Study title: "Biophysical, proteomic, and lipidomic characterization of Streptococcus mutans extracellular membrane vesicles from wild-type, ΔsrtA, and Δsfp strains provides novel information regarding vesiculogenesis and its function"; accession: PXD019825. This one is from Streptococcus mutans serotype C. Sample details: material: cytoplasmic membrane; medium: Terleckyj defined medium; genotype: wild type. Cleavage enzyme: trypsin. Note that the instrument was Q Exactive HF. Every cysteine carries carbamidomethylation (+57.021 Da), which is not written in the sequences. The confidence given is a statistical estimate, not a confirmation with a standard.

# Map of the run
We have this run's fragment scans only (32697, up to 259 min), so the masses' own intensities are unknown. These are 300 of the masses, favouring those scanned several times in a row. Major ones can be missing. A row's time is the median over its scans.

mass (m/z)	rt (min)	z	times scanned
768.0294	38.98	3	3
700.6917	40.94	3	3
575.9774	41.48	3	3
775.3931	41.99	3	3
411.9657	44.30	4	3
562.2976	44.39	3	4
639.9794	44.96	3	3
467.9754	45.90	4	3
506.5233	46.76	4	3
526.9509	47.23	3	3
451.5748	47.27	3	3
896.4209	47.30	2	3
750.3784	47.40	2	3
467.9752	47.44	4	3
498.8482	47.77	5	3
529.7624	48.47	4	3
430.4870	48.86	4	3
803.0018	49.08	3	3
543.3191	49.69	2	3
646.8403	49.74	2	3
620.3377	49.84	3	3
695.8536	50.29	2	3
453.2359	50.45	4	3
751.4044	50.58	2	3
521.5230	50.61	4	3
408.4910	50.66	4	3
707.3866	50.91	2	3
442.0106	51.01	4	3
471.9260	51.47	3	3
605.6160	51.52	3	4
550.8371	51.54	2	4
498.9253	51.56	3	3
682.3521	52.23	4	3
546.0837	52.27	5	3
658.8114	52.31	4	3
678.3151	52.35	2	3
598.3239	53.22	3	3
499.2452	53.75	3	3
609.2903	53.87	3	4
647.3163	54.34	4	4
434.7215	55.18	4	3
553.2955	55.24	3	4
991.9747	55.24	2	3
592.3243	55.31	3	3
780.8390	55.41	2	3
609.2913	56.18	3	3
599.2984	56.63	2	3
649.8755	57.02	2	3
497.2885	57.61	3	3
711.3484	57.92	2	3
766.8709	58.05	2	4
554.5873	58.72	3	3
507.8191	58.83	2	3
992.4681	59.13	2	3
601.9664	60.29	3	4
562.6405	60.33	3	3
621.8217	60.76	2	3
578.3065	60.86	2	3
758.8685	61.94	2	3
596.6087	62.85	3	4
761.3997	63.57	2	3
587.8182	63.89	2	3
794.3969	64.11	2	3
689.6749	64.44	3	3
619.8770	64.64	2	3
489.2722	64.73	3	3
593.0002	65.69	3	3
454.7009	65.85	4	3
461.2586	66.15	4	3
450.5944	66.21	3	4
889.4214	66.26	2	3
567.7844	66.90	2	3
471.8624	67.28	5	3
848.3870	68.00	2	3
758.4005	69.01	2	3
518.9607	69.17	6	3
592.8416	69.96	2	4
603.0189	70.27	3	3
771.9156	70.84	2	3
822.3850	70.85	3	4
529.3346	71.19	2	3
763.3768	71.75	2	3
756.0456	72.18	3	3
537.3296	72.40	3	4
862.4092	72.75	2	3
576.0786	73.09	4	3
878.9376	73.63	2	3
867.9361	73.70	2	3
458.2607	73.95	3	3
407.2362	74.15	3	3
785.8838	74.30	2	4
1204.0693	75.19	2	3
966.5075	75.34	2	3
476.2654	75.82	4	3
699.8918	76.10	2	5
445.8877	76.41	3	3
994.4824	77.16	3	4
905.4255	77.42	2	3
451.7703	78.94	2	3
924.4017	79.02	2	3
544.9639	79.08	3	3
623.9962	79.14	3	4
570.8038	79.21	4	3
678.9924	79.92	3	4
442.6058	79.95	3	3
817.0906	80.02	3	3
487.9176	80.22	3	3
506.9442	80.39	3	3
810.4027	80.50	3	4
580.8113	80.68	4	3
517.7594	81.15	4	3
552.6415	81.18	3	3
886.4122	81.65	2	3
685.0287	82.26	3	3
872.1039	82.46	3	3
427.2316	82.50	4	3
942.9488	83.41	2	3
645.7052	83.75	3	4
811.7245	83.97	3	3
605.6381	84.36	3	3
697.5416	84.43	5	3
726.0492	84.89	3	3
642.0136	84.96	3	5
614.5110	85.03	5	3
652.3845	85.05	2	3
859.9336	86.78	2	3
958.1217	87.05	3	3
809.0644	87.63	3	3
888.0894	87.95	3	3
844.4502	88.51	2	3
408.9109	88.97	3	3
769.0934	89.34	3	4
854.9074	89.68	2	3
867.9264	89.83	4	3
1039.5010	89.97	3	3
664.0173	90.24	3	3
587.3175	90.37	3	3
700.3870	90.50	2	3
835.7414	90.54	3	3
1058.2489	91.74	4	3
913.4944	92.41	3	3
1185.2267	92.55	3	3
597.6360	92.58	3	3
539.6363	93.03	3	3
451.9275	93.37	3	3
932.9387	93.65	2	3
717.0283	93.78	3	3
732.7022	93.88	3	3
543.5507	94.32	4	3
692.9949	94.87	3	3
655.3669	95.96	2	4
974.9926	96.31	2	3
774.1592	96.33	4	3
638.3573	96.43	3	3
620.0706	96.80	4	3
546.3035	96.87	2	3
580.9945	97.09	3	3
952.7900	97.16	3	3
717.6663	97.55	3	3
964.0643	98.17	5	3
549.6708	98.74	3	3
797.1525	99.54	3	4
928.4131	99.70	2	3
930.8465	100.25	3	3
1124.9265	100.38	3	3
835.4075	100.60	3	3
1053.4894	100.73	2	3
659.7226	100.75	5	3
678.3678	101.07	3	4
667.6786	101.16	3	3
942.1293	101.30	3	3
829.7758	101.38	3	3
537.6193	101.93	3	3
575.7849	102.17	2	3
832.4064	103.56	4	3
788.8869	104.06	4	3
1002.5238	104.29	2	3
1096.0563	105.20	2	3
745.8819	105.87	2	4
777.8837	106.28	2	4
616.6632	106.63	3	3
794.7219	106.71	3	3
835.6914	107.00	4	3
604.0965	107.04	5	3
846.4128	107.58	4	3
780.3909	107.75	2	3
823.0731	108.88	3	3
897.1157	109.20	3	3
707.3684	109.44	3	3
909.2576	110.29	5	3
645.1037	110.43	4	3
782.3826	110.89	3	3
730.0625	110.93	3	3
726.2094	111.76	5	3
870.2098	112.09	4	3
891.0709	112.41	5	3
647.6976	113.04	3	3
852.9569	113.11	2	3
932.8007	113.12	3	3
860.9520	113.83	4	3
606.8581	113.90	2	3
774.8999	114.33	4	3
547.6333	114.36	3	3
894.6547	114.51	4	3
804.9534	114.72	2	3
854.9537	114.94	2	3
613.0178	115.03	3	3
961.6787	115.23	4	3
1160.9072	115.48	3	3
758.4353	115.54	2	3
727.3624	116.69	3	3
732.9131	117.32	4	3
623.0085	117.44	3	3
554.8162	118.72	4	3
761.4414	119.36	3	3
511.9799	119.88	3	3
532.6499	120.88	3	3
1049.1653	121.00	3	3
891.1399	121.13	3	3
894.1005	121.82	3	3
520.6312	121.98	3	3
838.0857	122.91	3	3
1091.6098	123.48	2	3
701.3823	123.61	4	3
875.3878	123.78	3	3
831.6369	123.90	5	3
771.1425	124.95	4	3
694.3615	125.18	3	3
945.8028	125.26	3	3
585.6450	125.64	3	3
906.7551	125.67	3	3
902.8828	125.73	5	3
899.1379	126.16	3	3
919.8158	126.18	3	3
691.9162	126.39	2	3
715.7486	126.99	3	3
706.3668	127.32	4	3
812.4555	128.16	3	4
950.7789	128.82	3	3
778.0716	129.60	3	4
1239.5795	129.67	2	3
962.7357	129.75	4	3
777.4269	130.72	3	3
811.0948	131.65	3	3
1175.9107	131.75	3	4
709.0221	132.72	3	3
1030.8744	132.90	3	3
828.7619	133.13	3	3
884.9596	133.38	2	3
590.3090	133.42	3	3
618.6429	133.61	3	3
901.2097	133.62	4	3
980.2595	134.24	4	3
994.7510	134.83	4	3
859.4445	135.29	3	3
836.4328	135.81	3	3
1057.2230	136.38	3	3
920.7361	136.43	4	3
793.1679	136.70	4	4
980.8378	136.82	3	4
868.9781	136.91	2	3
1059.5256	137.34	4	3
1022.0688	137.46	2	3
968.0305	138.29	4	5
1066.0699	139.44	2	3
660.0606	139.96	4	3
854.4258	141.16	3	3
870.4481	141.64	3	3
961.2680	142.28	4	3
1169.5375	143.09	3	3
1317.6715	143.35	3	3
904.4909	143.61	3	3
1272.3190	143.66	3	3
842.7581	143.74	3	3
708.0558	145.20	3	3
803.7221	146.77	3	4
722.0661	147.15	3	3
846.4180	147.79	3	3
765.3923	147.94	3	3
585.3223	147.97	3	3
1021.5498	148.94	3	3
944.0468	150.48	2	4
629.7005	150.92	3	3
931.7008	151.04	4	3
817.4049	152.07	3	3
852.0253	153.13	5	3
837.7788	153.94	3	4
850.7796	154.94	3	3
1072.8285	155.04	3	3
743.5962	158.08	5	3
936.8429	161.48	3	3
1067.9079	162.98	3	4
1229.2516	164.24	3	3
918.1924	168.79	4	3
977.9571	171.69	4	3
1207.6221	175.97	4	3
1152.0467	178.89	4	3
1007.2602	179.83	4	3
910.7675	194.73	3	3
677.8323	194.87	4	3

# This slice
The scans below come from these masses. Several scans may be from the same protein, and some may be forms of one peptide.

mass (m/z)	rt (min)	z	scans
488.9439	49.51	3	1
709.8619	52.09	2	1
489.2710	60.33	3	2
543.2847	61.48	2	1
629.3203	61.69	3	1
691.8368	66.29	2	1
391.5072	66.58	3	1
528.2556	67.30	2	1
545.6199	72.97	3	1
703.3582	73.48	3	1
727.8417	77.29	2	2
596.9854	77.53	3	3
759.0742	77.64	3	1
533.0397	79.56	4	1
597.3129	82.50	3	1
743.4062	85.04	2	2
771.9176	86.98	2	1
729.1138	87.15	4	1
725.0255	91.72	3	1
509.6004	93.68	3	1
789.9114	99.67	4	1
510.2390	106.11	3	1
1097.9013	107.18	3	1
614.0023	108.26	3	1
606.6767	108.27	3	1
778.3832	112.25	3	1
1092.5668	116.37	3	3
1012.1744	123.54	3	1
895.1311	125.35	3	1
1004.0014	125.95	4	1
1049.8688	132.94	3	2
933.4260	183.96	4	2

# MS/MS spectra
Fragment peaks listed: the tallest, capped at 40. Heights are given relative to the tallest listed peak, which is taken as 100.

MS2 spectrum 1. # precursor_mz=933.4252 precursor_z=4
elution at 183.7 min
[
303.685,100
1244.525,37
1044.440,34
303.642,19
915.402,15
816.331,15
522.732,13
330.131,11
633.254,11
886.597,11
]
Fragment assignments: y6 = 633.254, b8 = 816.331, b9 +V = 915.402, b10 +E = 1044.440, b12 +AE = 1244.525, int. EAE = 330.131
Putative peptide: QGEDSVEAVEAELAAGETQADSIEEIVEVVEGANEN (prob. 60%)

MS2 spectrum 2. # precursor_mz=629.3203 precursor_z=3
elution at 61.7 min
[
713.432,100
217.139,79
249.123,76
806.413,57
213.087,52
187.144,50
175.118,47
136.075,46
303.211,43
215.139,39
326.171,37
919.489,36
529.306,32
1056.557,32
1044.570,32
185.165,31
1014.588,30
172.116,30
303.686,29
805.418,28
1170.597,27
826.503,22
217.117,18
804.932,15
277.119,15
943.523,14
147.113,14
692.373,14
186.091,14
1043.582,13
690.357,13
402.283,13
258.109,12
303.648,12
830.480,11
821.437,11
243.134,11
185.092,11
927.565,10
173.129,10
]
Fragment assignments: y1 +R = 175.118, y2 +K = 303.211, y4 +PE = 529.306, y5 +Y = 692.373, y6 +N = 806.413, y7 +I = 919.489, y8 +H = 1056.557, y9 +N = 1170.597, y13^2 = 804.932, b2 +FE = 277.119, a2 = 249.123, int. PDL = 326.171, int. PDLLNH = 690.357, immonium Y = 136.075
Putative peptide: FEPDLLNHINYPEKR selected as M+1 (prob. 55%); FEPDLLN(deam)HINYPEKR (prob. 35%)
The 1 Da shift has two readings: isotope or deamidation.

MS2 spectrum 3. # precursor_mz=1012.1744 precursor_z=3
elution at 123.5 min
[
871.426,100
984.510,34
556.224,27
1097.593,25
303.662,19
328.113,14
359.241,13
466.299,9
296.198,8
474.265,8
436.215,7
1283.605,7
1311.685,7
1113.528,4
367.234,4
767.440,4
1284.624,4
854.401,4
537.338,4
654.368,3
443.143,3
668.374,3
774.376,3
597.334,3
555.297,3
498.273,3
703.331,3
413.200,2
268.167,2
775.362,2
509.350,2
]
Fragment assignments: y3 +AIR = 359.241, y4 +D = 474.265, y6 +ND = 703.331, y7 +A = 774.376, y8 +P = 871.426, y8^2 = 436.215, y9 +I = 984.510, y10 +I = 1097.593, y12 +DV = 1311.685, b3 +GIP = 268.167, b4 +V = 367.234, b5 +V = 466.299, b6 +A = 537.338, b7 +M = 668.374, b8 +V = 767.440, b13 = 1283.605, y8-NH3 = 854.401, int. PVV = 296.198, int. DPD = 328.113, int. PVVAM = 498.273, int. PDDID = 556.224
Putative peptide: GIPVVAMVDTNADPDDIDVIIPANDDAIR (prob. 99%)

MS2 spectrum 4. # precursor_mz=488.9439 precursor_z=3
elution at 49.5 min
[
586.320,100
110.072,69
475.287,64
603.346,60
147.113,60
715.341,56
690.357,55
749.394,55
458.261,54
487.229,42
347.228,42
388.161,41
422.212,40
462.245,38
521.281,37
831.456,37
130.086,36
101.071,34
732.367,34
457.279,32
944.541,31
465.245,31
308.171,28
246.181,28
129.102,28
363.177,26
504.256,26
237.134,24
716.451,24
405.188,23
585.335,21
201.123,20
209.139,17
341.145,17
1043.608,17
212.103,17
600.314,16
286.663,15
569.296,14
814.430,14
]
Fragment assignments: y1 +K = 147.113, y2 +V = 246.181, y3 +T = 347.228, y4 +Q = 475.287, y5 +Q = 603.346, y7 +DL = 831.456, y8 +I = 944.541, y9 +V = 1043.608, b4 = 422.212, b5 +V = 521.281, b7 +ID = 749.394, y1-H2O = 129.102, y1-NH3 = 130.086, y4-H2O = 457.279, y4-NH3 = 458.261, y5-H2O = 585.335, y5-NH3 = 586.320, y7-NH3 = 814.430, b4-NH3 = 405.188, b5-NH3 = 504.256, b7-NH3 = 732.367, int. TV = 201.123, int. HV-CO = 209.139, int. HV = 237.134, int. GIH = 308.171, int. HVID = 465.245, immonium Q = 101.071, immonium H = 110.072
Putative peptide: NGIHVIDLQQTVK (prob. 99%)

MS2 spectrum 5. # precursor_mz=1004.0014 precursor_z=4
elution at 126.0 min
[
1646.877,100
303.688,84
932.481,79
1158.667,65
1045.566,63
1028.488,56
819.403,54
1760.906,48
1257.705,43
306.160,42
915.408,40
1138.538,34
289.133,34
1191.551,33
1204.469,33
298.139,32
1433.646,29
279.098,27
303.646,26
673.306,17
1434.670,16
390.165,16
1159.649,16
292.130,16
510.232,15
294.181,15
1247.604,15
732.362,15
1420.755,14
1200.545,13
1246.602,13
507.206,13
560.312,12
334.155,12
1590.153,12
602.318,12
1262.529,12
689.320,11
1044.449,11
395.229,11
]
Fragment assignments: y4 = 560.312, y6 +GD = 732.362, y7 +S = 819.403, y8 +L = 932.481, y9 +I = 1045.566, y10 +L = 1158.667, y11 +V = 1257.705, y14 +PEY = 1646.877, y15 +N = 1760.906, b2 +WF = 334.155, b8 = 915.408, b9 +I = 1028.488, b10 +Y = 1191.551, b12 +QN = 1433.646, a2 = 306.160, int. DY = 279.098, int. YQ = 292.130, int. PEY = 390.165, int. DYID = 507.206, int. PEYVL = 602.318
Putative peptide: WFQGTSHAIYQNIDYIDSINPEYVLILSGDHIYK (prob. 90%)

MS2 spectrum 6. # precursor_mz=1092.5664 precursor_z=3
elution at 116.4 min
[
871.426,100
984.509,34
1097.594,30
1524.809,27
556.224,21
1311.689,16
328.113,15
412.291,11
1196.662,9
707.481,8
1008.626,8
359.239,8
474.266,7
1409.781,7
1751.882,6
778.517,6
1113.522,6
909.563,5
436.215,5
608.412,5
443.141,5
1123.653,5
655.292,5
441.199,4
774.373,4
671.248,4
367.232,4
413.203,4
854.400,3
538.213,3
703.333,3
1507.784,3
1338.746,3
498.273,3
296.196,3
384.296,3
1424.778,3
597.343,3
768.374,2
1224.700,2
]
Relative to scan 3, this peptide measures about 241.18 Da heavier. The peaks in common include that scan's y4, y6, y7, y8, y8^2, y9, y10 and y12. Moved by the same mass: that scan's b4 to 608.412 (b6 here), b5 to 707.481 (b7 here), b6 to 778.517 (b8 here), b7 to 909.563 (b9 here), b8 to 1008.626 (b10 here).
Fragment assignments: y3 +AIR = 359.239, y4 +D = 474.266, y6 +ND = 703.333, y7 +A = 774.373, y8 +P = 871.426, y8^2 = 436.215, y9 +I = 984.509, y10 +I = 1097.594, y11 +V = 1196.662, y12 +D = 1311.689, y13 +I = 1424.778, y16 +PDD = 1751.882, b4 = 412.291, b6 +PV = 608.412, b7 +V = 707.481, b8 +A = 778.517, b9 +M = 909.563, b10 +V = 1008.626, b11 +D = 1123.653, b12 +T = 1224.700, b13 +N = 1338.746, b14 +A = 1409.781, b15 +D = 1524.809, y8-NH3 = 854.400, b6-NH3^2 = 296.196, b15-NH3 = 1507.784, a4 = 384.296, int. DPD = 328.113, int. GIPV = 367.232, int. PDDI = 441.199, int. DPDD = 443.141, int. PVVAM = 498.273, int. PDDID = 556.224, int. PVVAMV = 597.343, int. PDDIDV = 655.292
Putative peptide: KLGIPVVAMVDTNADPDDIDVIIPANDDAIR (prob. 99%)

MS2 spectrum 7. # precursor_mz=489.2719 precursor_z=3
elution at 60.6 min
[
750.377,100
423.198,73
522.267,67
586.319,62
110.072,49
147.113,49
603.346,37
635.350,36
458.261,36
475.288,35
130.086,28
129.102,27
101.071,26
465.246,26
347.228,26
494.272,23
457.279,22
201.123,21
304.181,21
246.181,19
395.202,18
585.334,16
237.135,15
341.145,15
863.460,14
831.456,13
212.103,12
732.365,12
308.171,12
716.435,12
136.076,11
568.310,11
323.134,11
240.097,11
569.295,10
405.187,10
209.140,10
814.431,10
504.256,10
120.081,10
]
Relative to scan 4, this peptide measures about 0.98 Da heavier. The peaks in common include that scan's y1, y2, y3, y4, y5 and y7. Shifted by that mass: that scan's b4 to 423.198, b5 to 522.267, b7 to 750.377.
Fragment assignments: y1 +K = 147.113, y2 +V = 246.181, y3 +T = 347.228, y4 +Q = 475.288, y5 +Q = 603.346, y6 +L = 716.435, y7 +D = 831.456, b4 = 423.198, b4^2 = 212.103, b5 +V = 522.267, b6 +I = 635.350, b7 +D = 750.377, b8 +L = 863.460, y1-H2O = 129.102, y1-NH3 = 130.086, y4-H2O = 457.279, y4-NH3 = 458.261, y5-H2O = 585.334, y5-NH3 = 586.319, y7-NH3 = 814.431, b4-H2O = 405.187, b5-H2O = 504.256, b7-H2O = 732.365, a4 = 395.202, a5 = 494.272, int. TV = 201.123, int. HV-CO = 209.140, int. HV = 237.135, int. GIH = 308.171, int. HVID = 465.246, immonium Q = 101.071, immonium H = 110.072
Putative peptide: N(deam)GIHVIDLQQTVK (prob. 98%)

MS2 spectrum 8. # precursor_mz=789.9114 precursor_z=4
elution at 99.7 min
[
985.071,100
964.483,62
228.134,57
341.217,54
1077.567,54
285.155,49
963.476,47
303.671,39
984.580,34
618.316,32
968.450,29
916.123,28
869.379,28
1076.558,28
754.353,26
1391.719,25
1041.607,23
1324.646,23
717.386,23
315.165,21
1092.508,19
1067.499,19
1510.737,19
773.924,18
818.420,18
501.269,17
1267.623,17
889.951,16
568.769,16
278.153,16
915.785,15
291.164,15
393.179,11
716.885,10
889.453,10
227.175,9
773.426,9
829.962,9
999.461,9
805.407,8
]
Fragment assignments: y3 +SGK = 291.164, y7 = 754.353, y8 +D = 869.379, y9 +V = 968.450, y10 +V = 1067.499, y12 +SL = 1267.623, y14 +KD = 1510.737, y15^2 +V = 805.407, y24^2 = 1324.646, y25^3 +P = 915.785, b2 +NL = 228.134, b3 +I = 341.217, y25^3+i = 916.123
Putative peptide: NLIAPPNFITEEAHVKDSLVVDGCFVSGK (prob. 90%)

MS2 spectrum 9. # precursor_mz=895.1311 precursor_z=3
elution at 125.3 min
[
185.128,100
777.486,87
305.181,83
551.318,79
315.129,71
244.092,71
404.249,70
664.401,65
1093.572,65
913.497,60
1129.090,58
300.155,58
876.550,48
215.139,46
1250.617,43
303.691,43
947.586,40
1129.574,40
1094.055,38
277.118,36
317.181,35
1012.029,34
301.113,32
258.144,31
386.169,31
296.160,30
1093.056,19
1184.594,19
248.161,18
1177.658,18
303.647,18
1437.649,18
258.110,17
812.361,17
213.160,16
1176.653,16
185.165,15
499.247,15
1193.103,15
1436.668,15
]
Fragment assignments: y2 +TK = 248.161, y3 +G = 305.181, y4 +V = 404.249, y5 +F = 551.318, y6 +L = 664.401, y7 +I = 777.486, y8 +V = 876.550, y9 +A = 947.586, y11 +ND = 1176.653, y20^2 = 1093.056, b2 +LA = 185.128, b3 +D = 300.155, b5 +QA = 499.247, b13 = 1436.668, int. VI-CO = 185.165, int. VI = 213.160, int. DQ = 244.092, int. DAA = 258.110, int. VGT = 258.144, int. AND = 301.113, int. ADQ = 315.129, int. ADQA = 386.169, y11+i = 1177.658
Putative peptide: LADQAYDFVRDAAANDAVILFVGTK (prob. 99%)

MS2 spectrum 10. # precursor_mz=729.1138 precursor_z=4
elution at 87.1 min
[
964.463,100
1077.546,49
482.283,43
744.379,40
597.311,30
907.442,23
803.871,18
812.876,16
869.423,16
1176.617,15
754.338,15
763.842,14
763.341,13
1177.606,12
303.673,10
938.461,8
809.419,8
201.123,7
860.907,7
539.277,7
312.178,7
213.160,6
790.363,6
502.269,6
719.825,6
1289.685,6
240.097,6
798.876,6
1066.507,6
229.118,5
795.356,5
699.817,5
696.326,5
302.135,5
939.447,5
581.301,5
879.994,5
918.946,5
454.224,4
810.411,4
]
Fragment assignments: y2 +HR = 312.178, y4 +GL = 482.283, y5 +D = 597.311, y6 +F = 744.379, y7 +Y = 907.442, y7^2 = 454.224, y8 +G = 964.463, y9 +L = 1077.546, y9^2 = 539.277, y10 +V = 1176.617, b2 +ID = 229.118, b5 +SHK = 581.301, b6 +D = 696.326, b7 +I = 809.419, b8 +E = 938.461, b9 +Q = 1066.507, b12^2 +QED = 719.825, b13^2 +S = 763.341, b14^2 +V = 812.876, b15^2 +L = 869.423, b16^2 +V = 918.946, b13-H2O^2 = 754.338, b14-H2O^2 = 803.871, b15-NH3^2 = 860.907, a2 = 201.123, int. VL = 213.160, int. DSV = 302.135, b13^2+i = 763.842
Putative peptide: IDSHKDIEQQEDSVLVLGYFDGLHR (prob. 99%)

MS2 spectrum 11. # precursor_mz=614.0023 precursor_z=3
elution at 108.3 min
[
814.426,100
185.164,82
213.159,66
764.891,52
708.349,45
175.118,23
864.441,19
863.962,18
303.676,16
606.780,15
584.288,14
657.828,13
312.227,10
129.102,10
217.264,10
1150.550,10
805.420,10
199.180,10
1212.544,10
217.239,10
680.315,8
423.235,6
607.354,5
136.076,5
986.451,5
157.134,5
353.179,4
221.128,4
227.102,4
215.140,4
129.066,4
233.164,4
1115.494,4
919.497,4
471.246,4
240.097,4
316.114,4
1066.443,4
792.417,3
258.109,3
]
Fragment assignments: y1 +R = 175.118, y3 +FT = 423.235, y5 +LA = 607.354, y8 +SPQ = 919.497, y10^2 +PE(na) = 584.288, y11^2 +F = 657.828, y12^2 +T = 708.349, y13^2 +L = 764.891, y14^2 +V = 814.426, y15^2 +V = 863.962, b2 +IV = 213.159, b3 +V = 312.227, y10-NH3 = 1150.550, y14-H2O^2 = 805.420, a2 = 185.164, int. LT = 215.140
Putative peptide: IVVLTFPESPQLAFTR and a sodium ion in place of a proton (+21.982 Da), position not fixed by the fragments (prob. 90%)

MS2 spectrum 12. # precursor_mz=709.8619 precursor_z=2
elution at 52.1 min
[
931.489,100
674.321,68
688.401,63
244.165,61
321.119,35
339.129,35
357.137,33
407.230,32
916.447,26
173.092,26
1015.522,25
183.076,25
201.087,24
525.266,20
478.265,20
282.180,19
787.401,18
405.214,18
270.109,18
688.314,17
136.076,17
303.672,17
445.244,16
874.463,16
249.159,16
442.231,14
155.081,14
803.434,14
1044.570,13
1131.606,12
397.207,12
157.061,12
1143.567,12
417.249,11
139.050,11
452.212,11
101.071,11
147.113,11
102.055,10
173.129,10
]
Fragment assignments: y1 +K = 147.113, y2 +P = 244.165, y3 +Y = 407.230, y4 +A = 478.265, y6 +PI = 688.401, y7 +D = 803.434, y8 +A = 874.463, y9 +G = 931.489, y10 +I = 1044.570, y11 +S = 1131.606, b2 +EA = 201.087, b2-H2O = 183.076, b3-H2O = 270.109, b4-H2O = 357.137, a1 = 102.055, a2 = 173.092, int. PIA = 282.180, int. ADPI = 397.207, int. PIAY = 445.244, immonium Y = 136.076
Putative peptide: EASSIGADPIAYPK (prob. 99%)
Looks chimeric with: YIQVEIPSGSGNR (2+), giving b3 = 405.214, y7 = 674.321, y8 = 787.401, y9 = 916.447, y10 = 1015.522, y11 = 1143.567

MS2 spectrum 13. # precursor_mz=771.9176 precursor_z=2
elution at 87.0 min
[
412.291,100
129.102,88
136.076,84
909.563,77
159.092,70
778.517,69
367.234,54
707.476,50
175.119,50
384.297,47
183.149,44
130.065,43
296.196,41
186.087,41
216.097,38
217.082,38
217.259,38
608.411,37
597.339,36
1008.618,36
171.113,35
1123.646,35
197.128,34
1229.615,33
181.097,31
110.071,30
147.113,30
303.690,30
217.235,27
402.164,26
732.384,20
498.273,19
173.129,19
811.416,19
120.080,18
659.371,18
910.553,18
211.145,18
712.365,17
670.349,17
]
Against scan 6, the neutral mass is about 1732.86 Da lighter. Shared peaks include that scan's b4, b6, b7, b8, b9, b10 and b11.
Fragment assignments: b4 = 412.291, b6 +PV = 608.411, b7 +V = 707.476, b8 +A = 778.517, b9 +M = 909.563, b10 +V = 1008.618, b11 +D = 1123.646, y4-H2O = 402.164, a4 = 384.297, int. PVV = 296.196, int. GIPV = 367.234, int. PVVAM = 498.273, int. PVVAMV = 597.339
Putative peptide: KLGIPVVAMVDTNAD (prob. 99%)

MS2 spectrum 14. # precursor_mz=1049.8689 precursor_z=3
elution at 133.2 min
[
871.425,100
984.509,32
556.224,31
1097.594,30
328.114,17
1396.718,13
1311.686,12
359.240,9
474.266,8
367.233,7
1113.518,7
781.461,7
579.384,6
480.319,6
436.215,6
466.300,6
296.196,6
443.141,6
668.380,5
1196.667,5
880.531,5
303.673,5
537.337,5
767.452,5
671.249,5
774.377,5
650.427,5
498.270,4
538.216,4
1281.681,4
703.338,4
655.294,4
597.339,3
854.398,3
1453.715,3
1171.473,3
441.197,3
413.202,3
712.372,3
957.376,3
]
Against scan 3, the neutral mass is about 113.08 Da heavier. Shared peaks include scan 3's y4, y6, y7, y8, y8^2, y9, y10 and y12. Moved by the same mass: scan 3's b4 to 480.319 (b5 here), b5 to 579.384 (b6 here), b6 to 650.427 (b7 here), b7 to 781.461 (b8 here), b8 to 880.531 (b9 here).
Fragment assignments: y3 +AIR = 359.240, y4 +D = 474.266, y6 +ND = 703.338, y7 +A = 774.377, y8 +P = 871.425, y8^2 = 436.215, y9 +I = 984.509, y10 +I = 1097.594, y11 +V = 1196.667, y12 +D = 1311.686, b5 = 480.319, b6 +V = 579.384, b7 +A = 650.427, b8 +M = 781.461, b9 +V = 880.531, b13 = 1281.681, b14 +D = 1396.718, y8-NH3 = 854.398, int. PVV = 296.196, int. DPD = 328.114, int. GIPV = 367.233, int. PDDI = 441.197, int. DPDD = 443.141, int. PVVAM = 498.270, int. PDDID = 556.224, int. PVVAMV = 597.339, int. PDDIDV = 655.294
Putative peptide: LGIPVVAMVDTNADPDDIDVIIPANDDAIR (prob. 99%)

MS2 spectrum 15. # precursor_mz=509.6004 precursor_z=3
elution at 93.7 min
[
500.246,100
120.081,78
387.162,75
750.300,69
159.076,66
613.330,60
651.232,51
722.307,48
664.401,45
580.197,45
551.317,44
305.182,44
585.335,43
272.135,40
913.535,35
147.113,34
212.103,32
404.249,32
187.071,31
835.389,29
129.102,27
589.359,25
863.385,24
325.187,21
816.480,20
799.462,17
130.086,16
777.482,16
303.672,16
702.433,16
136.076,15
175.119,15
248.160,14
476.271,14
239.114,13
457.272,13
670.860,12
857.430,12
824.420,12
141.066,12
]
Relative to scan 9, the neutral mass is about 1156.59 Da lighter. Recurring here: that scan's y2, y3, y4, y5, y6 and y7.
Fragment assignments: y1 +K = 147.113, y2 +T = 248.160, y3 +G = 305.182, y4 +V = 404.249, y5 +F = 551.317, y6 +L = 664.401, y7 +I = 777.482, y13^2 = 670.860, b2 +DA = 187.071, b6 = 580.197, b7 +A = 651.232, b8 +V = 750.300, b9 +I = 863.385, y1-H2O = 129.102, y1-NH3 = 130.086, a2 = 159.076, a8 = 722.307, a9 = 835.389, immonium F = 120.081
Putative peptide: DAAANDAVILFVGTK, carrying a sodium ion in place of a proton (+21.982 Da) at an undetermined site (prob. 90%)

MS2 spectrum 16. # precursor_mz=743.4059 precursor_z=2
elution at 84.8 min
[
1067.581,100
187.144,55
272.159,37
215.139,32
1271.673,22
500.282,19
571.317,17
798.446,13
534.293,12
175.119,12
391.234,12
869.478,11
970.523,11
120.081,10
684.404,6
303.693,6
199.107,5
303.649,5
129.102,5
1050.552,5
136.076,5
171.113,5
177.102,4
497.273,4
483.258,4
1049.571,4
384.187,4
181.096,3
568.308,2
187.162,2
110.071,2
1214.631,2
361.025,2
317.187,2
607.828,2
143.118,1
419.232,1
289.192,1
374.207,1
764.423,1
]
Fragment assignments: y1 +R = 175.119, y4 +PLD = 500.282, y5 +A = 571.317, y6 +L = 684.404, y7 +N = 798.446, y8 +A = 869.478, y9 +T = 970.523, y10 +P = 1067.581, y10^2 = 534.293, y11^2 +F = 607.828, y12 +G = 1271.673, b2 +TI = 215.139, b3 +G = 272.159, b4 +F = 419.232, y4-NH3 = 483.258, y10-H2O = 1049.571, y10-NH3 = 1050.552, a2 = 187.144, a4 = 391.234, int. IG-CO = 143.118, int. IG = 171.113, int. PT-H2O = 181.096, int. PT = 199.107, int. PTAN = 384.187, int. PTANL = 497.273, int. PTANLA = 568.308, immonium F = 120.081
Putative peptide: TIGFPTANLAPLDR (prob. 99%)

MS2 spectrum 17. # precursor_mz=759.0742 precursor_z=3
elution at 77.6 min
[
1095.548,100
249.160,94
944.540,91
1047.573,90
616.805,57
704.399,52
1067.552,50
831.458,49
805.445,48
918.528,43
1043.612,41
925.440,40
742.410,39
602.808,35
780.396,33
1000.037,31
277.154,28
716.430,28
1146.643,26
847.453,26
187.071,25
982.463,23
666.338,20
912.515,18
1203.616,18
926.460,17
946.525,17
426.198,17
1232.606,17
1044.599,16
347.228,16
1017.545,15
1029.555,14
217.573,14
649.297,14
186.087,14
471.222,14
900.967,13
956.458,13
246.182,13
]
Against scan 7, this peptide measures about 809.41 Da heavier. Shared peaks include that scan's y2, y3, y6 and y7. Shifted by that mass, divided by the ion's charge: scan 7's b4 to 1232.606 (b10 here), b4^2 to 616.805 (b10^2 here).
Fragment assignments: y2 +VK = 246.182, y3 +T = 347.228, y6 +LQQ = 716.430, y7 +D = 831.458, y8 +I = 944.540, y9 +V = 1043.612, y17^2 = 1000.037, b2 +YI = 277.154, b7 = 925.440, b8 +G = 982.463, b9 +I = 1095.548, b10 +H = 1232.606, b10^2 = 616.805, b11^2 +V = 666.338, b13^2 +ID = 780.396, b15^2 +LQ = 900.967, y18-H2O^2 = 1047.573, a2 = 249.160, a9 = 1067.552
Putative peptide: YIFTERN(deam)GIHVIDLQQTVK (prob. 98%)

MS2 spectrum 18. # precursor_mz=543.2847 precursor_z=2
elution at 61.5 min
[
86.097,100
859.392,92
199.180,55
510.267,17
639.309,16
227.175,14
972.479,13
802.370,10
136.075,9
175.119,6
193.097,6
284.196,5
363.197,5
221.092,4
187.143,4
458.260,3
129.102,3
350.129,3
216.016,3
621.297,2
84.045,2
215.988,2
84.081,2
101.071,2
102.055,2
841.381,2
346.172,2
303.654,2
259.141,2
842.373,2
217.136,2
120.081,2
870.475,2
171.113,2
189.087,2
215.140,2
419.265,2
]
Fragment assignments: y1 +R = 175.119, y3 +ST = 363.197, y4 +F = 510.267, y5 +E = 639.309, y6 +Y = 802.370, y7 +G = 859.392, y8 +L = 972.479, b2 +LL = 227.175, b3 +G = 284.196, y2-NH3 = 259.141, y3-NH3 = 346.172, y5-H2O = 621.297, y7-H2O = 841.381, y7-NH3 = 842.373, a2 = 199.180, int. LG = 171.113, int. ST = 189.087, int. GY-CO = 193.097, int. GY = 221.092, immonium E-H2O = 84.045, immonium L/I = 86.097, immonium E = 102.055, immonium F = 120.081, immonium Y = 136.075
Putative peptide: LLGYEFSTR (prob. 99%)

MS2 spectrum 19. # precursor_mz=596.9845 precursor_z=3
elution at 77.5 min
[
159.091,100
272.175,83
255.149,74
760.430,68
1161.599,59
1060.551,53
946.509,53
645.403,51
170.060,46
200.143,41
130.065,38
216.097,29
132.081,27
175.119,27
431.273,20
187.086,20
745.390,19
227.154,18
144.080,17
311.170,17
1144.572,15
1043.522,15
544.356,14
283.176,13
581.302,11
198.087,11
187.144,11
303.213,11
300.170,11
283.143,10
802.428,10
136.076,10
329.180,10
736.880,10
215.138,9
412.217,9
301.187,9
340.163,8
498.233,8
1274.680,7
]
Fragment assignments: y1 +R = 175.119, y2 +K = 303.213, y3 +Q = 431.273, y4 +I = 544.356, y5 +T = 645.403, y6 +D = 760.430, y7 +W = 946.509, y8 +N = 1060.551, y9 +T = 1161.599, y9^2 = 581.302, y10 +L = 1274.680, y13^2 +GGT = 745.390, b2 +WL = 300.170, y8-NH3 = 1043.522, y9-NH3 = 1144.572, y13-NH3^2 = 736.880, a2 = 272.175, int. TL-CO = 187.144, int. TN-H2O = 198.087, int. TL = 215.138, int. TN = 216.097, int. LTN-H2O = 311.170, int. LTN = 329.180, immonium W = 159.091
Putative peptide: WLGGTLTNWDTIQKR (prob. 99%)

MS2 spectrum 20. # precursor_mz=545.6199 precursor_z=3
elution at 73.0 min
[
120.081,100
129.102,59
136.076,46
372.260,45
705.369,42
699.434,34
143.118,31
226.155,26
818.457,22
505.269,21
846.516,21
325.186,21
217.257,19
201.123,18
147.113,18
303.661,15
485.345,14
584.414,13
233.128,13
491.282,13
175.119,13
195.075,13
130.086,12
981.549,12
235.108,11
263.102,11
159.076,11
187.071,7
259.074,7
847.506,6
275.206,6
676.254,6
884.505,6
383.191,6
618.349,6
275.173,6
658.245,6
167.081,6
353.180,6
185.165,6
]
Fragment assignments: y1 +K = 147.113, y2 +K = 275.206, y3 +P = 372.260, y4 +L = 485.345, y5 +V = 584.414, y6 +D = 699.434, y7 +F = 846.516, b6 = 676.254, y1-H2O = 129.102, y1-NH3 = 130.086, b2-NH3 = 259.074, b6-H2O = 658.245, immonium F = 120.081
Putative peptide: QM(ox)EVDGIFDVLPKK (prob. 99%)

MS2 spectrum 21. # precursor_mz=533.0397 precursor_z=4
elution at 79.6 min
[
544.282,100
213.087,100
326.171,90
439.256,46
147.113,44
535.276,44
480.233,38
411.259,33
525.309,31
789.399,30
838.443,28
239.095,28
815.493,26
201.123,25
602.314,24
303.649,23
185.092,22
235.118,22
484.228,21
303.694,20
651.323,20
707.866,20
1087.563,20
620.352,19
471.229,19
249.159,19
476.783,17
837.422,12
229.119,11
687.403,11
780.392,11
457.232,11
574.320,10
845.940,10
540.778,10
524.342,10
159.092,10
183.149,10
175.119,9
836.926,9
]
Fragment assignments: y1 +K = 147.113, y6 = 687.403, y7 +K = 815.493, y8^2 +H = 476.783, y9^2 +P = 525.309, y11^2 +VD(k) = 651.323, y12^2 +I = 707.866, y13^2 +Y = 789.399, y14^2 +I = 845.940, b3 +IPD = 326.171, b4 +I = 439.256, y13-H2O^2 = 780.392, y14-NH3^2 = 837.422, a2 = 183.149, a4 = 411.259, int. PDIIY = 602.314
Putative peptide: IPDIIYIVDPHKEQIAVK + a potassium ion in place of a proton (+37.956 Da) (site open) (prob. 90%)

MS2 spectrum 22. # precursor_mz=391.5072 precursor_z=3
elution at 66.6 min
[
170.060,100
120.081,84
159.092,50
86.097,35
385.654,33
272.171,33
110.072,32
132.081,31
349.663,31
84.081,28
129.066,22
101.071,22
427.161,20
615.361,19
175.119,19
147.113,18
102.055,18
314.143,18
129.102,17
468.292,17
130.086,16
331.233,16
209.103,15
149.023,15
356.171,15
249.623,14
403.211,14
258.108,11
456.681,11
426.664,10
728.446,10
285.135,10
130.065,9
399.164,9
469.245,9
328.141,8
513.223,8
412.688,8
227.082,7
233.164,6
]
Fragment assignments: y1 +R = 175.119, y2 +P = 272.171, y3 +M = 403.211, y8^2 = 456.681, y9^2 +L = 513.223, a2 = 233.164, immonium L/I = 86.097, immonium F = 120.081
Putative peptide: FLGGIEDMPR plus a calcium ion in place of two protons (+37.947 Da), site not determined (prob. 75%)

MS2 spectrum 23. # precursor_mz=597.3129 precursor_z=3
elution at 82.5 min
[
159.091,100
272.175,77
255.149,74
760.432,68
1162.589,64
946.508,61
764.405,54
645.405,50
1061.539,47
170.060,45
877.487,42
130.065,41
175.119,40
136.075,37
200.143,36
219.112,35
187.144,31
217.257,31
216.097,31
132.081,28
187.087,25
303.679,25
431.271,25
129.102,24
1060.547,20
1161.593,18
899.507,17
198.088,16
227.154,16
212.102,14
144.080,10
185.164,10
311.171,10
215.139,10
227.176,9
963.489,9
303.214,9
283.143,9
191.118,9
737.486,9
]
Against scan 19, this peptide measures about 0.99 Da heavier. The peaks in common include that scan's y1, y2, y3, y5, y6 and y7. Shifted by that mass: that scan's y8 to 1061.539, y9 to 1162.589.
Fragment assignments: y1 +R = 175.119, y2 +K = 303.214, y3 +Q = 431.271, y5 +TI = 645.405, y6 +D = 760.432, y7 +W = 946.508, y8 +N(deam) = 1061.539, y9 +T = 1162.589, a2 = 272.175, int. TL-CO = 187.144, int. GGT-H2O = 198.088, int. TL = 215.139, int. GGT = 216.097, immonium W = 159.091
Putative peptide: WLGGTLTN(deam)WDTIQKR (prob. 98%)

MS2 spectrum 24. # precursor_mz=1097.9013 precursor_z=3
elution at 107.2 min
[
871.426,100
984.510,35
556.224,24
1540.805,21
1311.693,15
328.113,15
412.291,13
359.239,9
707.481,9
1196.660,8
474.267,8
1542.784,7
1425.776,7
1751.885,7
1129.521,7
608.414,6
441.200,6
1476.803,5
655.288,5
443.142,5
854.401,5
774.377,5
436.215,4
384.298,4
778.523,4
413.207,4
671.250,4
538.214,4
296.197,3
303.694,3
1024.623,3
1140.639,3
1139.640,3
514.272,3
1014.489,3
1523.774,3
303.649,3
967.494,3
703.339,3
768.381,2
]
Relative to scan 6, the neutral mass is about 16.00 Da heavier. Shared peaks include scan 6's y6, y7, y8, y8^2, y9, y11, y12 and y16. Shifted by that mass: that scan's b10 to 1024.623, b11 to 1139.640, b14 to 1425.776, b15 to 1540.805.
Fragment assignments: y3 +AIR = 359.239, y4 +D = 474.267, y6 +ND = 703.339, y7 +A = 774.377, y8 +P = 871.426, y8^2 = 436.215, y9 +I = 984.510, y11 +VI = 1196.660, y12 +D = 1311.693, y16 = 1751.885, b4 = 412.291, b6 +PV = 608.414, b7 +V = 707.481, b8 +A = 778.523, b10 +M(ox)V = 1024.623, b11 +D = 1139.640, b14 +TNA = 1425.776, b15 +D = 1540.805, y8-NH3 = 854.401, y9-NH3 = 967.494, b6-NH3^2 = 296.197, b15-CH4SO = 1476.803, b15-NH3 = 1523.774, a4 = 384.298, int. DPD = 328.113, int. PDDI = 441.200, int. DPDD = 443.142, int. PVVAM(ox) = 514.272, int. PDDID = 556.224, b11+i = 1140.639
Putative peptide: KLGIPVVAM(ox)VDTNADPDDIDVIIPANDDAIR (prob. 99%)

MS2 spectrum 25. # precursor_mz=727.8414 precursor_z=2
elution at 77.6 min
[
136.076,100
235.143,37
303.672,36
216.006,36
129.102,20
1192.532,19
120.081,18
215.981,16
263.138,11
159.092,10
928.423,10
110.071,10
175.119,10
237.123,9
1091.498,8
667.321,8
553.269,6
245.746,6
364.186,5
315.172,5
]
Fragment assignments: y4 = 553.269, y5 +N = 667.321, y7 +NF = 928.423, y8 +Y = 1091.498, y9 +T = 1192.532, b2 +VY = 263.138, b3 +T = 364.186, y1-H2O = 129.102, a2 = 235.143, immonium F = 120.081, immonium Y = 136.076, immonium W = 159.092
Putative peptide: VYTYNFNGYWK (prob. 99%)

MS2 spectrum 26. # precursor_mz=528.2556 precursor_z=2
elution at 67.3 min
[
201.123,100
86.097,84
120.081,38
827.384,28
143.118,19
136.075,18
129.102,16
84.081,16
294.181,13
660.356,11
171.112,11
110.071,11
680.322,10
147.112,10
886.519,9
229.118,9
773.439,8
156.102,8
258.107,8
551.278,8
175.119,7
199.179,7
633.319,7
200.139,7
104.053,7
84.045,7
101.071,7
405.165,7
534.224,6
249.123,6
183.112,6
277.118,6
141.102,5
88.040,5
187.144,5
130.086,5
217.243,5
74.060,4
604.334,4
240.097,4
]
Fragment assignments: y1 +K = 147.112, y2 +F = 294.181, y4 +QE = 551.278, y5 +E = 680.322, y6 +F = 827.384, b2 +DI = 229.118, y1-H2O = 129.102, y1-NH3 = 130.086, a1 = 88.040, a2 = 201.123, int. EQ-H2O = 240.097, int. FE-CO = 249.123, int. EQ = 258.107, int. FE = 277.118, immonium E-H2O = 84.045, immonium K-NH3 = 84.081, immonium L/I = 86.097, immonium Q = 101.071, immonium F = 120.081
Putative peptide: DIFEQEFK (prob. 99%)

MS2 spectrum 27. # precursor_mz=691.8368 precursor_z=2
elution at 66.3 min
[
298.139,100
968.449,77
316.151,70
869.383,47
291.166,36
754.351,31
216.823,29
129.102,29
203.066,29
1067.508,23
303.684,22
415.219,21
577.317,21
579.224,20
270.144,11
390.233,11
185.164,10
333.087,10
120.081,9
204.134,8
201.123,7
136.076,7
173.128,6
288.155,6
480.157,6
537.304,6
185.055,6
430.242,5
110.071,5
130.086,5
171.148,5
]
Compared with scan 8, this peptide measures about 1773.96 Da lighter. Recurring here: scan 8's y3, y7, y8, y9 and y10.
Fragment assignments: y2 +GK = 204.134, y3 +S = 291.166, y4 +V = 390.233, y5 +F = 537.304, y7 +GC = 754.351, y8 +D = 869.383, y9 +V = 968.449, y10 +V = 1067.508, b2 +DS = 203.066, b3 +L = 316.151, b4 +V = 415.219, y1-H2O = 129.102, y1-NH3 = 130.086, b2-H2O = 185.055, b3-H2O = 298.139, a3 = 288.155, int. SL-CO = 173.128, int. SL = 201.123, int. DGC = 333.087, int. DGCF = 480.157, immonium F = 120.081
Putative peptide: DSLVVDGCFVSGK (prob. 99%)

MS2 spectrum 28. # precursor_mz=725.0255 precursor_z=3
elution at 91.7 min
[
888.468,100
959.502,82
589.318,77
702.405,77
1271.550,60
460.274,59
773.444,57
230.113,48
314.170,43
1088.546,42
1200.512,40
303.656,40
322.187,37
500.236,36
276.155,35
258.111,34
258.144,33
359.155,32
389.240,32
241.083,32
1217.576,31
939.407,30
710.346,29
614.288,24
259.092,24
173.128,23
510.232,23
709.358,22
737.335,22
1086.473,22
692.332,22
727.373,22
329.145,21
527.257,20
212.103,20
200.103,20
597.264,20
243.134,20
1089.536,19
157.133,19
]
Fragment assignments: y2 +EK = 276.155, y3 +I = 389.240, y4 +A = 460.274, y5 +E = 589.318, y6 +I = 702.405, y7 +A = 773.444, y8 +D = 888.468, y9 +A = 959.502, y10 +E = 1088.546, y11 +E = 1217.576, b5 = 527.257, b6 +S = 614.288, b7 +I = 727.373, y2-H2O = 258.144, b5-NH3 = 510.232, b6-NH3 = 597.264, b7-H2O = 709.358, b7-NH3 = 710.346, int. TQ-H2O = 212.103, int. TQ = 230.113, int. EE-H2O = 241.083, int. IE = 243.134, int. EE = 259.092, int. AIE = 314.170, int. TQE = 359.155
Putative peptide: LGNNQSITQEEADAIEAIEK (prob. 99%)

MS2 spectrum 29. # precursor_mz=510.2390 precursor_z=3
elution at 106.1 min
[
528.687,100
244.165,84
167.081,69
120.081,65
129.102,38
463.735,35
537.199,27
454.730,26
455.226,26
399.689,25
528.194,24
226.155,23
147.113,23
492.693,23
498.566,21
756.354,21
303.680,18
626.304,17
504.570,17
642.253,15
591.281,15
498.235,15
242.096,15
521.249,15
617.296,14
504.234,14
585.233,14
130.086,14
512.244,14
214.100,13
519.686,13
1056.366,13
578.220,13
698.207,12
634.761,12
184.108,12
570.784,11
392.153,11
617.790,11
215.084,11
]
Fragment assignments: y1 +K = 147.113, y2 +P = 244.165, y6 = 756.354, y8^2 +GI = 463.735, y9^2 +D = 521.249, y10^2 +V = 570.784, y1-H2O = 129.102, y1-NH3 = 130.086, y2-H2O = 226.155, y5-H2O = 591.281, y8-H2O^2 = 454.730, y8-NH3^2 = 455.226, y9-H2O^2 = 512.244, y11-H2O^2 = 626.304, b2-H2O = 242.096, b5-H2O = 585.233, b6-H2O = 642.253, b9-NH3 = 1056.366, parent-H2O^3 = 504.234, immonium F = 120.081, parent-H2O^3+i = 504.570
Putative peptide: QMEVDGIFDVLPK with a calcium ion in place of two protons (+37.947 Da) (unlocalised) (prob. 90%)

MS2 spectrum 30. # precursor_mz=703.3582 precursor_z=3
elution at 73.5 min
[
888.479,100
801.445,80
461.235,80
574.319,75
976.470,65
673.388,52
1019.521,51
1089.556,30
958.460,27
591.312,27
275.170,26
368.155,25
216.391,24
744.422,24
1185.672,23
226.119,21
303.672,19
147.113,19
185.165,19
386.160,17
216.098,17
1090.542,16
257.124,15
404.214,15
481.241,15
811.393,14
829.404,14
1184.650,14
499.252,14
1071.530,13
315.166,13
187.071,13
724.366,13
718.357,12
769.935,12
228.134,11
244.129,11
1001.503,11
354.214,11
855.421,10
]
Fragment assignments: y1 +K = 147.113, y3 +GA = 275.170, y4 +E = 404.214, y5 +G = 461.235, y6 +I = 574.319, y7 +V = 673.388, y8 +A = 744.422, y9 +G = 801.445, y10 +S = 888.479, y11 +M = 1019.521, b2 +EG = 187.071, b5 +AQI = 499.252, b8 +KDS = 829.404, b9 +F = 976.470, b10 +I = 1089.556, y11-H2O = 1001.503, b4-H2O = 368.155, b5-H2O = 481.241, b7-H2O = 724.366, b8-H2O = 811.393, b9-H2O = 958.460, int. SGA = 216.098, int. GAV = 228.134, int. KD = 244.129, int. GAQ = 257.124, int. SGAV = 315.166
Putative peptide: EGAQIKDSFIMSGAVIGEGAK (prob. 99%)

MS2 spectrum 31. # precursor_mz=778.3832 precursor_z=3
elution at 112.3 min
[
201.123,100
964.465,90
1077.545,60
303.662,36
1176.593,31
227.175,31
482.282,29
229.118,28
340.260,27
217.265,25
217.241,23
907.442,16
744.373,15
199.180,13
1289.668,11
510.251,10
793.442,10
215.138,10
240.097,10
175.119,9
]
Relative to scan 10, this peptide measures about 580.30 Da lighter. Shared peaks include that scan's y4, y6, y7, y8 and y9. Moved by the same mass: scan 10's b7 to 229.118 (b2 here).
Fragment assignments: y1 +R = 175.119, y4 +GLH = 482.282, y6 +FD = 744.373, y7 +Y = 907.442, y8 +G = 964.465, y9 +L = 1077.545, b2 +DI = 229.118, a2 = 201.123
Putative peptide: DIEQQEDSVLVLGYFDGLHR (prob. 90%)

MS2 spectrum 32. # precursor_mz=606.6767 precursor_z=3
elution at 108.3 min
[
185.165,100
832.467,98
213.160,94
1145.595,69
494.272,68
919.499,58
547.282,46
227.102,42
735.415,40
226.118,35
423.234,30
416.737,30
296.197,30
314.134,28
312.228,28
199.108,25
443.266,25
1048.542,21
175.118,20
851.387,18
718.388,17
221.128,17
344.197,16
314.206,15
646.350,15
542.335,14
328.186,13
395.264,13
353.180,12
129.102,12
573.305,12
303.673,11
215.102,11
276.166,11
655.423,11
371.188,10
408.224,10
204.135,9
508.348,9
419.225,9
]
Compared with scan 11, this peptide measures about 21.98 Da lighter. The peaks in common include that scan's b2, b3, y1, y3 and y8. Moved by the same mass, divided by the ion's charge: scan 11's y10^2 to 573.305.
Fragment assignments: y1 +R = 175.118, y2 +T = 276.166, y3 +F = 423.234, y4 +A = 494.272, y6 +QL = 735.415, y7 +P = 832.467, y7^2 = 416.737, y8 +S = 919.499, y9 +E = 1048.542, y10 +P = 1145.595, y10^2 = 573.305, b2 +IV = 213.160, b3 +V = 312.228, y6-NH3 = 718.388, y7-NH3^2 = 408.224, b5-H2O = 508.348, b6-H2O = 655.423, a2 = 185.165, int. PE-CO = 199.108, int. PQ = 226.118, int. PE = 227.102, int. VLT-H2O = 296.197, int. PES = 314.134, int. VLT = 314.206
Putative peptide: IVVLTFPESPQLAFTR (prob. 99%)

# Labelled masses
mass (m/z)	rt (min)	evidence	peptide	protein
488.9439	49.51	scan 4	NGIHVIDLQQTVK	rpsB
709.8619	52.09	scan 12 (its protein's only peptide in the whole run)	EASSIGADPIAYPK	Uncharacterized protein (Q8DVI7) (rests on one peptide)
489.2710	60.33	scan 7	N(deam)GIHVIDLQQTVK	rpsB
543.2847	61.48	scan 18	LLGYEFSTR	Riboflavin biosynthesis protein (A0AAX1K3T6)
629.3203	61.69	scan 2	FEPDLLNHINYPEKR selected as M+1 (uncertain)	Riboflavin biosynthesis protein (A0AAX1K3T6)
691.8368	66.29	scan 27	DSLVVDGCFVSGK	glgC
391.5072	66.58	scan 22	FLGGIEDMPR and a calcium ion in place of two protons (+37.947 Da), position not fixed by the fragments (uncertain)	rpsB, if the peptide is right
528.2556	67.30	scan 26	DIFEQEFK	gpsB
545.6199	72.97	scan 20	QM(ox)EVDGIFDVLPKK	rpsB
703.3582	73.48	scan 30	EGAQIKDSFIMSGAVIGEGAK	glgC
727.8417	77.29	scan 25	VYTYNFNGYWK	glgC
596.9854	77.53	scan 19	WLGGTLTNWDTIQKR	rpsB
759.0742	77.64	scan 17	YIFTERN(deam)GIHVIDLQQTVK	rpsB
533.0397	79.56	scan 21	IPDIIYIVDPHKEQIAVK plus a potassium ion in place of a proton (+37.956 Da), site not determined	rpsB
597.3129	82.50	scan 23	WLGGTLTN(deam)WDTIQKR	rpsB
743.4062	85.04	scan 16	TIGFPTANLAPLDR	Riboflavin biosynthesis protein (A0AAX1K3T6)
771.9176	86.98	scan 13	KLGIPVVAMVDTNAD	rpsB
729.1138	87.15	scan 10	IDSHKDIEQQEDSVLVLGYFDGLHR	Riboflavin biosynthesis protein (A0AAX1K3T6)
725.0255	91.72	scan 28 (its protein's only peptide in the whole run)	LGNNQSITQEEADAIEAIEK	PTS sugar transporter subunit IIB (A0AAX1K2C7) (rests on one peptide)
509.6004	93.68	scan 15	DAAANDAVILFVGTK with a sodium ion in place of a proton (+21.982 Da); the site is not settled	rpsB
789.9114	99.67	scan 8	NLIAPPNFITEEAHVKDSLVVDGCFVSGK	glgC
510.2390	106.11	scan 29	QMEVDGIFDVLPK + a calcium ion in place of two protons (+37.947 Da) (site open)	rpsB
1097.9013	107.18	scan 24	KLGIPVVAM(ox)VDTNADPDDIDVIIPANDDAIR	rpsB
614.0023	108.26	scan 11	IVVLTFPESPQLAFTR, carrying a sodium ion in place of a proton (+21.982 Da) at an undetermined site	Riboflavin biosynthesis protein (A0AAX1K3T6)
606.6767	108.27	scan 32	IVVLTFPESPQLAFTR	Riboflavin biosynthesis protein (A0AAX1K3T6)
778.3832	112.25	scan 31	DIEQQEDSVLVLGYFDGLHR	Riboflavin biosynthesis protein (A0AAX1K3T6)
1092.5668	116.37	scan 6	KLGIPVVAMVDTNADPDDIDVIIPANDDAIR	rpsB
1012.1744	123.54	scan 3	GIPVVAMVDTNADPDDIDVIIPANDDAIR	rpsB
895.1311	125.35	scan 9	LADQAYDFVRDAAANDAVILFVGTK	rpsB
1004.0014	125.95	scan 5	WFQGTSHAIYQNIDYIDSINPEYVLILSGDHIYK	glgC
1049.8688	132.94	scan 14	LGIPVVAMVDTNADPDDIDVIIPANDDAIR	rpsB
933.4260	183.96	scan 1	QGEDSVEAVEAELAAGETQADSIEEIVEVVEGANEN (uncertain)	rpsB, if the peptide is right

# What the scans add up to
- Scans 2, 10, 11, 16, 18, 31 and 32: 6 peptides of Riboflavin biosynthesis protein (IGS65_002560, A0AAX1K3T6). These scans cover residues 6-30, 50-80, 181-189 and 201-214 of its 306 residues.
- Scans 3, 4, 6, 7, 9, 13, 14, 15, 17, 19, 20, 21, 23, 24 and 29: 12 peptides of Small ribosomal subunit protein uS2 (rpsB, Q8DS11). These scans cover residues 30-73, 96-110, 119-132, 157-174 and 178-208 of its 261 residues. Scans 1 and 22 may belong here too.
- Scans 5, 8, 25, 27 and 30: 5 peptides of Glucose-1-phosphate adenylyltransferase (glgC, Q8DT53). These scans cover residues 98-131, 233-243, 278-306 and 320-340 of its 379 residues.